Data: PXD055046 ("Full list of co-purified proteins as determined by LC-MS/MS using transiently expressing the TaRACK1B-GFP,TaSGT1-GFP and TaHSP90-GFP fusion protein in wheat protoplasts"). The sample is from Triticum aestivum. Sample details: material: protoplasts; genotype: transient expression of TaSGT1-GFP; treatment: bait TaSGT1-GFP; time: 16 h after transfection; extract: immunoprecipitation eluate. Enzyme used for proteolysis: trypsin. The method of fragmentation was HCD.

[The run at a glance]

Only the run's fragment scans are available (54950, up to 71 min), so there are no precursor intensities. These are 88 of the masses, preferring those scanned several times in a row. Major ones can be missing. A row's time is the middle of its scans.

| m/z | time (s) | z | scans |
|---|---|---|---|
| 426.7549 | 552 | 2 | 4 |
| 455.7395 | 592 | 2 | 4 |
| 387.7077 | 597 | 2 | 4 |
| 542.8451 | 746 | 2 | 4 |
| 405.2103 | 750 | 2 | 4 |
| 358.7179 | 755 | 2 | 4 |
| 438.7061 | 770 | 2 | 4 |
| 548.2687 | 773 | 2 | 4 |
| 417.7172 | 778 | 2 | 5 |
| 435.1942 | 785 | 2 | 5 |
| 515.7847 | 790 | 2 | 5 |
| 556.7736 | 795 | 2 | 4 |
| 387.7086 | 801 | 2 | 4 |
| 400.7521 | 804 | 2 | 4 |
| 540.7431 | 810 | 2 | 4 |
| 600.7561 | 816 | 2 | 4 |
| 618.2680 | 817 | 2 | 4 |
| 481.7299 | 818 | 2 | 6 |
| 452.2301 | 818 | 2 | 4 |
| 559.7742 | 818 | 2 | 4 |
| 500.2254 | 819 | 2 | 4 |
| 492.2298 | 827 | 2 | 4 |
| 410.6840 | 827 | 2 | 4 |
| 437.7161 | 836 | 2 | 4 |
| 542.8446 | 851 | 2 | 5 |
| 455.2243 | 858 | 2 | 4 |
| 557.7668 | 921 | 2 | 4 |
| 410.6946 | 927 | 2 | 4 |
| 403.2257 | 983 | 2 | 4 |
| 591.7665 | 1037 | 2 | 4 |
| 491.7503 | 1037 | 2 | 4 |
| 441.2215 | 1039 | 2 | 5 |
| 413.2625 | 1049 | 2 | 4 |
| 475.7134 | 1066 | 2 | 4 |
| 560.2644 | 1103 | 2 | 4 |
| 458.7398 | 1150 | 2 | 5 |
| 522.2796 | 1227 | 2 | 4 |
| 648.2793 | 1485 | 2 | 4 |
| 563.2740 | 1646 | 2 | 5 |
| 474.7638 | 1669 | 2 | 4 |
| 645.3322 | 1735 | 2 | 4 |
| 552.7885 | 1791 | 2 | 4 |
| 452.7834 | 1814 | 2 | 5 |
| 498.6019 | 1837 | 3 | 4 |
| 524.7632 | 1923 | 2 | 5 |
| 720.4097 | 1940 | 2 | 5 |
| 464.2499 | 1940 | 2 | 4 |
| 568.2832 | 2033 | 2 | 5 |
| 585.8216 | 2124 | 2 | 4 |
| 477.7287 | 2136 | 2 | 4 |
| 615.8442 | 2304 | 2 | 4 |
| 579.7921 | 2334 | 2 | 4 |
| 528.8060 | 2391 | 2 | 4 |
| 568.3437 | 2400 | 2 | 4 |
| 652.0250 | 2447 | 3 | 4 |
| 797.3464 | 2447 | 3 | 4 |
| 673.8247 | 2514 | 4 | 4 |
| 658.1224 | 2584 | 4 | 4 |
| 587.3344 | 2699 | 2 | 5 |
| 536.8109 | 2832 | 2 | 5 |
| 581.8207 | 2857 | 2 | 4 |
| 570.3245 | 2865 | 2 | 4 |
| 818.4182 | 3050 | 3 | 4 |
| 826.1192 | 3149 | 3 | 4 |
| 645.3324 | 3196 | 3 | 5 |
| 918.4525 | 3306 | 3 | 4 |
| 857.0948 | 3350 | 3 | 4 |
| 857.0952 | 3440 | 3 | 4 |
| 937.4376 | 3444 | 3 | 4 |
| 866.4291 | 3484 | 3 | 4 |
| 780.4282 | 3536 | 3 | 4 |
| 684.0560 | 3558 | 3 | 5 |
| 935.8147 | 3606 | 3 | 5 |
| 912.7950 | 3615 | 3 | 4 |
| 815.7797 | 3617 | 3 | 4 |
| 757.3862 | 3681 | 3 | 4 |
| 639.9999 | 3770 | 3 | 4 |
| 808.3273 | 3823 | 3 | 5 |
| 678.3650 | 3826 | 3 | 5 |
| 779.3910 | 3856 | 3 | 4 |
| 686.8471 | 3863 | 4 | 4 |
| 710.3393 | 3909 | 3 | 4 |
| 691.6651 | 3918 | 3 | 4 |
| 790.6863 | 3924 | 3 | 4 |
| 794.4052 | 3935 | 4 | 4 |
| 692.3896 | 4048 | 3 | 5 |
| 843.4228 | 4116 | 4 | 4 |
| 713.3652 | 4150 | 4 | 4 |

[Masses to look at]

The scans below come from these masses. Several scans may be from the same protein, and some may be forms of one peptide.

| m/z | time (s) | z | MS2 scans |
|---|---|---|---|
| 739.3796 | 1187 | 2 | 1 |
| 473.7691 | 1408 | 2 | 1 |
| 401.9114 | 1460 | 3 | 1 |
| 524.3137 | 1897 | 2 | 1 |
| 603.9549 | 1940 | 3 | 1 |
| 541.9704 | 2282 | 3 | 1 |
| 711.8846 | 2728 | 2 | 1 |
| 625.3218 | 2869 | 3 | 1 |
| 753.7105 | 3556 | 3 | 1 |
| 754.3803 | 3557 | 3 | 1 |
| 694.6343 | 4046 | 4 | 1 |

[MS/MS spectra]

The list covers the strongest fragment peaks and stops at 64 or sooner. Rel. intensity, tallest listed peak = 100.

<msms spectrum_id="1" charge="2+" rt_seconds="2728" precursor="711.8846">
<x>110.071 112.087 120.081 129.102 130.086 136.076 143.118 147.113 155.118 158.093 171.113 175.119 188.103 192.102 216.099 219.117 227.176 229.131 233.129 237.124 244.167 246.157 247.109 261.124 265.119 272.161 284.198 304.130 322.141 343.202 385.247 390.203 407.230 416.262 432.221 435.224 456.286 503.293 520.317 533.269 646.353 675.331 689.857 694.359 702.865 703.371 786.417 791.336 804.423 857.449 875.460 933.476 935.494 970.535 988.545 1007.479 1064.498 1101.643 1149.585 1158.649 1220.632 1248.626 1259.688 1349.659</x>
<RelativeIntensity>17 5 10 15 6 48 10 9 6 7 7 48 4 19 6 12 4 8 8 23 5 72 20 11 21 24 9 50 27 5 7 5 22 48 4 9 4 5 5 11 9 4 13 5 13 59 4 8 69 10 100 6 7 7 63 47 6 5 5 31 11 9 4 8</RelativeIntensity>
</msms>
Call: YTGLLATGLTADAR - very strong, 99%
Fragment assignments:
m/z 875.460: y9
m/z 246.157: y2
m/z 804.423: y8
m/z 988.545: y10
m/z 703.371: y7
m/z 304.130: b3-H2O
m/z 136.076: immonium Y
m/z 175.119: y1
m/z 1158.649: y12
m/z 322.141: b3
m/z 272.161: internal TGL
m/z 237.124: a2
m/z 407.230: a4
m/z 265.119: b2
m/z 247.109: b2-H2O
m/z 533.269: y5
m/z 143.118: internal GL-CO
m/z 857.449: y9-H2O
m/z 435.224: b4
m/z 646.353: y6
m/z 284.198: internal GLL
m/z 229.131: y2-NH3
m/z 171.113: internal GL
m/z 385.247: internal TGLL
m/z 158.093: y1-NH3
m/z 970.535: y10-H2O
m/z 112.087: immonium R-NH3
m/z 786.417: y8-H2O
m/z 227.176: internal LL
m/z 432.221: y4
m/z 1259.688: y13

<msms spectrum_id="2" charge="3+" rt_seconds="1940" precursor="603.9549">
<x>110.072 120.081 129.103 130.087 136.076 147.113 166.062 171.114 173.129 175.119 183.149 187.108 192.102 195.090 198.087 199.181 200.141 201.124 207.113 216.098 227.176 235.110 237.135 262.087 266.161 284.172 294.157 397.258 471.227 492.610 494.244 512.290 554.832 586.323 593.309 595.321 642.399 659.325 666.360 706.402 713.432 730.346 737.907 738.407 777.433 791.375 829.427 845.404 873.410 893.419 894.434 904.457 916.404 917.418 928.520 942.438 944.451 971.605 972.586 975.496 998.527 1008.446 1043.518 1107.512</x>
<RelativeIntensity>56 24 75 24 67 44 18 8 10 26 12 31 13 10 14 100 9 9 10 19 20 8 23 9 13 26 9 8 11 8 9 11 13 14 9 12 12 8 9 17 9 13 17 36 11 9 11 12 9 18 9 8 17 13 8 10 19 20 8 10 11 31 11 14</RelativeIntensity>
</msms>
Call: LLGGTNM(+15.99)VDYAM(+15.99)DIHK - very strong, 99%
Fragment assignments:
m/z 199.181: a2
m/z 129.103: y1-H2O
m/z 136.076: immonium Y
m/z 110.072: immonium H
m/z 147.113: y1
m/z 1008.446: y8
m/z 284.172: y2
m/z 130.087: y1-NH3
m/z 227.176: b2
m/z 216.098: internal GGT
m/z 944.451: y8-CH4SO
m/z 893.419: y7
m/z 1107.512: y9
m/z 198.087: internal GGT-H2O
m/z 266.161: y2-H2O
m/z 730.346: y6
m/z 595.321: y5-CH4SO
m/z 1043.518: y9-CH4SO
m/z 512.290: y4
m/z 829.427: y7-CH4SO
m/z 666.360: y6-CH4SO
m/z 397.258: y3
m/z 659.325: y5

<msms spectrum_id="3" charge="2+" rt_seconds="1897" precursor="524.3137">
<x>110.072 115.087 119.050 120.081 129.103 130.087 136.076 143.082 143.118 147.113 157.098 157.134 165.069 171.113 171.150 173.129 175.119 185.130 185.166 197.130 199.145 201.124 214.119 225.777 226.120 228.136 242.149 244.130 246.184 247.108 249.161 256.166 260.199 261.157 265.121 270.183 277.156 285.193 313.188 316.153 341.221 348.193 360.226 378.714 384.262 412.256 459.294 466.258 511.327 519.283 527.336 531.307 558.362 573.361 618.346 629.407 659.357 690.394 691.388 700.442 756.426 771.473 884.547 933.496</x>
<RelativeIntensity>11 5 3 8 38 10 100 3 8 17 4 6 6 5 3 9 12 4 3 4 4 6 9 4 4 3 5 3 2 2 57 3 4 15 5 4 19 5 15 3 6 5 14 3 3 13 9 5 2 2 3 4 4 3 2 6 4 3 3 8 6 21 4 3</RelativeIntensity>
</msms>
Call: YLAAAVVVNK - very strong, 99%
Fragment assignments:
m/z 136.076: immonium Y
m/z 249.161: a2
m/z 129.103: y1-H2O
m/z 771.473: y8
m/z 277.156: b2
m/z 147.113: y1
m/z 313.188: internal VVN
m/z 261.157: y2
m/z 360.226: y3
m/z 412.256: internal VVVN
m/z 130.087: y1-NH3
m/z 459.294: y4
m/z 214.119: internal VN
m/z 700.442: y7
m/z 143.118: internal AV-CO
m/z 341.221: internal AAVV
m/z 157.134: internal LA-CO
m/z 629.407: y6
m/z 348.193: b3
m/z 171.113: internal AV
m/z 242.149: internal AAV
m/z 115.087: internal AA-CO
m/z 270.183: internal AVV
m/z 185.130: internal LA
m/z 558.362: y5
m/z 199.145: internal VV
m/z 143.082: internal AA
m/z 244.130: y2-NH3
m/z 256.166: internal LAA
m/z 171.150: internal VV-CO

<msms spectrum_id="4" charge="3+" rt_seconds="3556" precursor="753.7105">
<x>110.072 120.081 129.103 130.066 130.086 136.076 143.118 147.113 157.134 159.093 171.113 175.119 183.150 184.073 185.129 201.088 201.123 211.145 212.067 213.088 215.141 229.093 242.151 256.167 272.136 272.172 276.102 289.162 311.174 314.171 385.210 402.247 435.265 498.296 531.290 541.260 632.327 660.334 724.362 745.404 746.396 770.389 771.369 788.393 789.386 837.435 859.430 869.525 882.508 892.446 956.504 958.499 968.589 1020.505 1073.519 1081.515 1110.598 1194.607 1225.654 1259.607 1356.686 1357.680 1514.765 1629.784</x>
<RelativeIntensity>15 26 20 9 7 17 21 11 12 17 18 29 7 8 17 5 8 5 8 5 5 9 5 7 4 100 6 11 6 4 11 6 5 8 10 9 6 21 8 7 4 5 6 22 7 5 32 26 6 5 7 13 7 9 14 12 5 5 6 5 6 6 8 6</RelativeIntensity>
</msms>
Call: LAAEILM(+15.99)QNWDVAQEELNR - very strong, 99%
Fragment assignments:
m/z 859.430: y7
m/z 175.119: y1
m/z 788.393: y6
m/z 660.334: y5
m/z 159.093: immonium W
m/z 185.129: b2
m/z 1073.519: y9
m/z 958.499: y8
m/z 157.134: a2
m/z 385.210: b4
m/z 289.162: y2
m/z 531.290: y4
m/z 498.296: b5
m/z 256.167: b3
m/z 771.369: y6-NH3
m/z 402.247: y3
m/z 1259.607: y10
m/z 770.389: y6-H2O
m/z 314.171: internal AEI
m/z 272.136: y2-NH3

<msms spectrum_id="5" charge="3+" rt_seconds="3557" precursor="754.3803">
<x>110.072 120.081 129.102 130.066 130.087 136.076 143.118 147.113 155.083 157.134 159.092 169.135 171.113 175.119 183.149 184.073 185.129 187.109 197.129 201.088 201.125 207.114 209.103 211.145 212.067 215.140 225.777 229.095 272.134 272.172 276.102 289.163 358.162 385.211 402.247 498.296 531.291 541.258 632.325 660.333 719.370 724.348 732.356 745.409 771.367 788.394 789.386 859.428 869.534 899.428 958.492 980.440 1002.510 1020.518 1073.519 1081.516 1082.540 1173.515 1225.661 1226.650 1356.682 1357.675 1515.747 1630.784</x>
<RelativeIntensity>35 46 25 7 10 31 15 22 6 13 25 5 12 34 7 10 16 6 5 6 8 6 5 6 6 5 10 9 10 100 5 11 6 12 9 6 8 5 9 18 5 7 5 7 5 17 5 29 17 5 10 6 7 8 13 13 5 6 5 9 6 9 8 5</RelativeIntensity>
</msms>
Call: LAAEILM(+15.99)QNWDVAQEELNR via the M+2 peak - moderate, 75%; else LAAEILMQNW(+15.99)DVAQEELNR via the M+2 peak - very weak, 20%
The site of the modification is ambiguous.
Fragment assignments for the first candidate:
m/z 175.119: y1
m/z 859.428: y7
m/z 159.092: immonium W
m/z 660.333: y5
m/z 788.394: y6
m/z 185.129: b2
m/z 1073.519: y9
m/z 157.134: a2
m/z 385.211: b4
m/z 289.163: y2
m/z 958.492: y8
m/z 272.134: y2-NH3
m/z 402.247: y3
m/z 531.291: y4
m/z 498.296: b5
m/z 771.367: y6-NH3

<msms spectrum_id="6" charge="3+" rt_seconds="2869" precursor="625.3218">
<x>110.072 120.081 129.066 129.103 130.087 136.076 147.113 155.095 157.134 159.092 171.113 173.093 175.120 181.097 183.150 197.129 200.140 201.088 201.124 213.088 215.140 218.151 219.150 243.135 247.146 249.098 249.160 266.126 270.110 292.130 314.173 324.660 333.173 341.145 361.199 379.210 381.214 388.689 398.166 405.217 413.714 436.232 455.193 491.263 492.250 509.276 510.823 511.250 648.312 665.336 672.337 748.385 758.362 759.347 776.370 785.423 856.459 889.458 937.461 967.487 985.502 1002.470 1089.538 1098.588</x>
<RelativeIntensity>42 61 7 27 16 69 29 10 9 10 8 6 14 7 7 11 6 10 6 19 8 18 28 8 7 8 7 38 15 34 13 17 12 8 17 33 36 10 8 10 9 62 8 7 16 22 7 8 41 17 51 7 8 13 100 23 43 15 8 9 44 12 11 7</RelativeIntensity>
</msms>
Call: HQIGPDQIEALYQYAK - very strong, 99%
Fragment assignments:
m/z 776.370: b7
m/z 136.076: immonium Y
m/z 436.232: b4
m/z 672.337: y5
m/z 985.502: y8
m/z 856.459: y7
m/z 110.072: immonium H
m/z 648.312: b6
m/z 266.126: b2
m/z 381.214: y3
m/z 292.130: internal YQ
m/z 379.210: b3
m/z 147.113: y1
m/z 129.103: y1-H2O
m/z 785.423: y6
m/z 509.276: y4
m/z 213.088: internal PD
m/z 218.151: y2
m/z 324.660: b6++
m/z 361.199: b3-H2O
m/z 492.250: y4-NH3
m/z 130.087: y1-NH3
m/z 889.458: b8
m/z 270.110: internal GPD
m/z 759.347: b7-NH3
m/z 314.173: internal IEA
m/z 1089.538: b10
m/z 405.217: internal LYQ
m/z 201.088: internal EA
m/z 388.689: b7++
m/z 967.487: y8-H2O
m/z 243.135: internal IE
m/z 398.166: internal GPDQ
m/z 341.145: internal PDQ
m/z 215.140: internal IE-CO
m/z 758.362: b7-H2O
m/z 171.113: internal IG
m/z 249.098: b2-NH3
m/z 455.193: internal YQY
m/z 1098.588: y9
m/z 748.385: y13++
m/z 491.263: y4-H2O
m/z 200.140: y2-H2O
m/z 173.093: internal EA-CO
m/z 201.124: y2-NH3

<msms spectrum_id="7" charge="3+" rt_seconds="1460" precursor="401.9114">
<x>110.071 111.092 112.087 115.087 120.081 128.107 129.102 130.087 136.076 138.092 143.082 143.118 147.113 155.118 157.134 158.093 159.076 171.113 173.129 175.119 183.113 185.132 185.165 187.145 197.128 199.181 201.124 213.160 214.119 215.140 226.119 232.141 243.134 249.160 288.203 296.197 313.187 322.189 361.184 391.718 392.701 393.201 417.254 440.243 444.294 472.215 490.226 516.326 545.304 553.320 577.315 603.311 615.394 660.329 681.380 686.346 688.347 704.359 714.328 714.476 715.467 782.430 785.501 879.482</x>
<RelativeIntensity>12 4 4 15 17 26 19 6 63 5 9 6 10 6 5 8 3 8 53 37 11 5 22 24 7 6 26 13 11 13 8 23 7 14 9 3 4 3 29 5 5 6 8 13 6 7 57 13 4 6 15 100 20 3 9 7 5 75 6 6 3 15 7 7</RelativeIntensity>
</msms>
Against scan 3, the neutral mass is about 156.10 Da heavier. Shifted by that mass: scan 3's y2 to 417.254 (y3 here), y3 to 516.326 (y4 here), y4 to 615.394 (y5 here), y6 to 785.501 (y7 here).
Call: YLAAAVVVNKR - very strong, 99%
Fragment assignments:
m/z 136.076: immonium Y
m/z 175.119: y1
m/z 615.394: y5
m/z 249.160: a2
m/z 516.326: y4
m/z 158.093: y1-NH3
m/z 417.254: y3
m/z 785.501: y7
m/z 112.087: immonium R-NH3

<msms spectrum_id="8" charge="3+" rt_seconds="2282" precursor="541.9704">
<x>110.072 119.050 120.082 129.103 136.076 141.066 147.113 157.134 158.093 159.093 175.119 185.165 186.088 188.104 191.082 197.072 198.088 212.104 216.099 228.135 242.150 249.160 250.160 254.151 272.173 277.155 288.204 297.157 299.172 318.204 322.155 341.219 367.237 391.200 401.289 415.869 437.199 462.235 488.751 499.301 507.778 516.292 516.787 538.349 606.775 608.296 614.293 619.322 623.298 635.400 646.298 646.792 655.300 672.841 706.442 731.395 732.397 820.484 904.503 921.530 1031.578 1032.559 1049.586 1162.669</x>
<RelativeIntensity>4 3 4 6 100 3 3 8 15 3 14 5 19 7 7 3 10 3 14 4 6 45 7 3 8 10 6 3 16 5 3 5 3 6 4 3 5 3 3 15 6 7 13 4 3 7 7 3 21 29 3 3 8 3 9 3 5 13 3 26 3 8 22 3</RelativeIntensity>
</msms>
Call: YLNAIQTNAPHLLR - very strong, 99%
Fragment assignments:
m/z 136.076: immonium Y
m/z 249.160: a2
m/z 635.400: y5
m/z 921.530: y8
m/z 1049.586: y9
m/z 186.088: internal NA
m/z 299.172: internal LNA
m/z 158.093: y1-NH3
m/z 175.119: y1
m/z 216.099: internal TN
m/z 820.484: y7
m/z 516.787: y9-NH3++
m/z 277.155: b2
m/z 198.088: internal TN-H2O
m/z 706.442: y6
m/z 1032.559: y9-NH3
m/z 516.292: y9-H2O++
m/z 188.104: internal TN-CO
m/z 391.200: b3
m/z 242.150: internal IQ
m/z 288.204: y2
m/z 318.204: y5++
m/z 538.349: y4
m/z 401.289: y3
m/z 228.135: internal LN
m/z 110.072: immonium H
m/z 1162.669: y10
m/z 1031.578: y9-H2O
m/z 462.235: b4
m/z 904.503: y8-NH3

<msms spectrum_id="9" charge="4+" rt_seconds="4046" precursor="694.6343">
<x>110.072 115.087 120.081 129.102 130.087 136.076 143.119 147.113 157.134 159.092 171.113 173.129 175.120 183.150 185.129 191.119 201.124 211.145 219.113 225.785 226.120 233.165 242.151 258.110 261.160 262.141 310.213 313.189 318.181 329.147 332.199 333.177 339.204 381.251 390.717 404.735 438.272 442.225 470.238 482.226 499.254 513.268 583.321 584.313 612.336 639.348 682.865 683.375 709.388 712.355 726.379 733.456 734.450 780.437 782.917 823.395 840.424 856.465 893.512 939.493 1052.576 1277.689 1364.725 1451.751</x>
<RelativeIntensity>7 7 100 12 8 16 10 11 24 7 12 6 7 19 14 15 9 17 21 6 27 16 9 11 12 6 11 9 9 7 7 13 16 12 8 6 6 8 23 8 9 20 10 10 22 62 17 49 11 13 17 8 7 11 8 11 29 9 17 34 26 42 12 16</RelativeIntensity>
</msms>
Call: ALQEAVAPIVAFLSSPQLVQELHADK via the M+1 peak - very strong, 99%
Fragment assignments:
m/z 120.081: immonium F
m/z 639.348: y11++
m/z 683.375: b7
m/z 1277.689: y11
m/z 939.493: y8
m/z 840.424: y7
m/z 226.120: internal PQ
m/z 1052.576: y9
m/z 157.134: a2
m/z 470.238: y4
m/z 612.336: b6
m/z 219.113: internal AF
m/z 513.268: b5
m/z 183.150: internal PI-CO
m/z 726.379: y13++
m/z 893.512: b9
m/z 682.865: y12++
m/z 211.145: internal PI
m/z 1451.751: y13
m/z 339.204: internal PQL
m/z 233.165: internal FL-CO
m/z 191.119: internal AF-CO
m/z 185.129: b2
m/z 333.177: y3
m/z 1364.725: y12
m/z 381.251: internal VAPI
m/z 129.102: y1-H2O
m/z 261.160: internal FL
m/z 171.113: internal AV
m/z 258.110: internal QE
m/z 147.113: y1
m/z 823.395: y7-NH3
m/z 310.213: internal PIV
m/z 583.321: y5
m/z 143.119: internal AV-CO
m/z 856.465: y15++
m/z 313.189: b3
m/z 201.124: internal LS
m/z 242.151: internal LQ
m/z 318.181: internal VAF
m/z 782.917: y14++
m/z 130.087: y1-NH3
m/z 110.072: immonium H
m/z 329.147: internal QEA
m/z 332.199: internal AFL
m/z 262.141: y2
m/z 438.272: internal PQLV
m/z 173.129: internal LS-CO

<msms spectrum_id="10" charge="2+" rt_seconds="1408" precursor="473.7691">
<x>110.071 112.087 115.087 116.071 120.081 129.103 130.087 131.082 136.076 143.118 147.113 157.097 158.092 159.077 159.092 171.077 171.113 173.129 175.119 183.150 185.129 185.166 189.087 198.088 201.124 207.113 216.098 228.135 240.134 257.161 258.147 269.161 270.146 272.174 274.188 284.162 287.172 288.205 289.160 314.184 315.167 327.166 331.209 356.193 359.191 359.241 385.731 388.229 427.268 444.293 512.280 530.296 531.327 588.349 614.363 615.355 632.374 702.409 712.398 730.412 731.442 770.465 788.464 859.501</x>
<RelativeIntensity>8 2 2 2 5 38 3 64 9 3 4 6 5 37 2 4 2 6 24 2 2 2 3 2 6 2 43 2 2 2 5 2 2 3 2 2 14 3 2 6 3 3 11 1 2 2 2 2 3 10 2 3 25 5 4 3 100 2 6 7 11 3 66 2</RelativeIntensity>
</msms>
Call: SAGVTSIGVR - very strong, 99%
Fragment assignments:
m/z 632.374: y6
m/z 788.464: y8
m/z 131.082: a2
m/z 216.098: b3
m/z 129.103: internal GV-CO
m/z 159.077: b2
m/z 531.327: y5
m/z 175.119: y1
m/z 287.172: a4
m/z 331.209: y3
m/z 731.442: y7
m/z 444.293: y4
m/z 314.184: y3-NH3
m/z 157.097: internal GV
m/z 173.129: internal VT-CO
m/z 201.124: internal VT
m/z 258.147: internal GVT
m/z 158.092: y1-NH3
m/z 171.077: internal TS-H2O
m/z 614.363: y6-H2O
m/z 315.167: b4
m/z 427.268: y4-NH3
m/z 143.118: internal IG-CO
m/z 189.087: internal TS
m/z 274.188: y2
m/z 171.113: internal IG
m/z 859.501: y9
m/z 257.161: y2-NH3
m/z 240.134: internal GVT-H2O
m/z 385.731: y8-H2O++
m/z 228.135: internal AGV
m/z 112.087: immonium R-NH3
m/z 198.088: b3-H2O
m/z 359.191: internal TSIG

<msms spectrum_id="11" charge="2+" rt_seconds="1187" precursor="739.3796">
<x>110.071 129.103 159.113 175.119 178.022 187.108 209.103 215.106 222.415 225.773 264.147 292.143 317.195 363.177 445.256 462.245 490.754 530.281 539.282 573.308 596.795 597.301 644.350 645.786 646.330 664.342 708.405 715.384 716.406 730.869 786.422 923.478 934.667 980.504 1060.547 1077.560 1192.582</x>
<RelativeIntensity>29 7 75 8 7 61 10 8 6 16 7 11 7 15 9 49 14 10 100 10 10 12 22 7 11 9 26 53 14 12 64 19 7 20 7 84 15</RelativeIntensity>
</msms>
Call: SVVDPGHAAAQQAAR - very strong, 99%
Fragment assignments:
m/z 539.282: y11++
m/z 1077.560: y11
m/z 159.113: a2
m/z 786.422: y8
m/z 187.108: b2
m/z 715.384: y7
m/z 462.245: y9++
m/z 110.071: immonium H
m/z 644.350: y6
m/z 980.504: y10
m/z 923.478: y9
m/z 1192.582: y12
m/z 363.177: internal PGHA
m/z 490.754: y10++
m/z 730.869: precursor-NH3++
m/z 597.301: y12++ isotope
m/z 646.330: y13++
m/z 292.143: internal PGH
m/z 596.795: y12++
m/z 209.103: internal HA
m/z 573.308: y5
m/z 445.256: y4
m/z 175.119: y1
m/z 317.195: y3

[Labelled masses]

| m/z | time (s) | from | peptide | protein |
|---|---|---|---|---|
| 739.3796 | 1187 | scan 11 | SVVDPGHAAAQQAAR | Eukaryotic translation initiation factor 3 subunit E (A0A9R1KTV2) |
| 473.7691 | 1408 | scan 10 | SAGVTSIGVR | Proteasome subunit alpha type (A0A3B6HR73) |
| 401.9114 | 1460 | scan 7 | YLAAAVVVNKR | Eukaryotic translation initiation factor 3 subunit E (A0A9R1KTV2) |
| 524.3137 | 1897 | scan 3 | YLAAAVVVNK | Eukaryotic translation initiation factor 3 subunit E (A0A9R1KTV2) |
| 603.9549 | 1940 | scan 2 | LLGGTNM(+15.99)VDYAM(+15.99)DIHK | Eukaryotic translation initiation factor 3 subunit E (A0A9R1KTV2) |
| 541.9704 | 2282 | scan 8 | YLNAIQTNAPHLLR | Eukaryotic translation initiation factor 3 subunit E (A0A9R1KTV2) |
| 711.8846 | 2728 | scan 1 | YTGLLATGLTADAR | Proteasome subunit alpha type (A0A3B6HR73) |
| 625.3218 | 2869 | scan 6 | HQIGPDQIEALYQYAK | Eukaryotic translation initiation factor 3 subunit E (A0A9R1KTV2) |
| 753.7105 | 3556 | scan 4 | LAAEILM(+15.99)QNWDVAQEELNR | Eukaryotic translation initiation factor 3 subunit E (A0A9R1KTV2) |
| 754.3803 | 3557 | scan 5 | LAAEILM(+15.99)QNWDVAQEELNR via the M+2 peak (site uncertain) | Eukaryotic translation initiation factor 3 subunit E (A0A9R1KTV2) |
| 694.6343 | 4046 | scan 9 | ALQEAVAPIVAFLSSPQLVQELHADK via the M+1 peak | Eukaryotic translation initiation factor 3 subunit E (A0A9R1KTV2) |

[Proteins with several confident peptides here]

- Scans 1 and 10: 2 peptides of Proteasome subunit alpha type (LOC123084711, A0A3B6HR73). These scans cover residues 34-43 and 75-88 of its 246 residues.
- Scans 2, 3, 4, 5, 6, 7, 8, 9 and 11: 8 peptides of Eukaryotic translation initiation factor 3 subunit E (CFC21_072153, A0A9R1KTV2). These scans cover residues 44-59, 84-109, 120-135, 171-189, 240-264 and 427-441 of its 441 residues.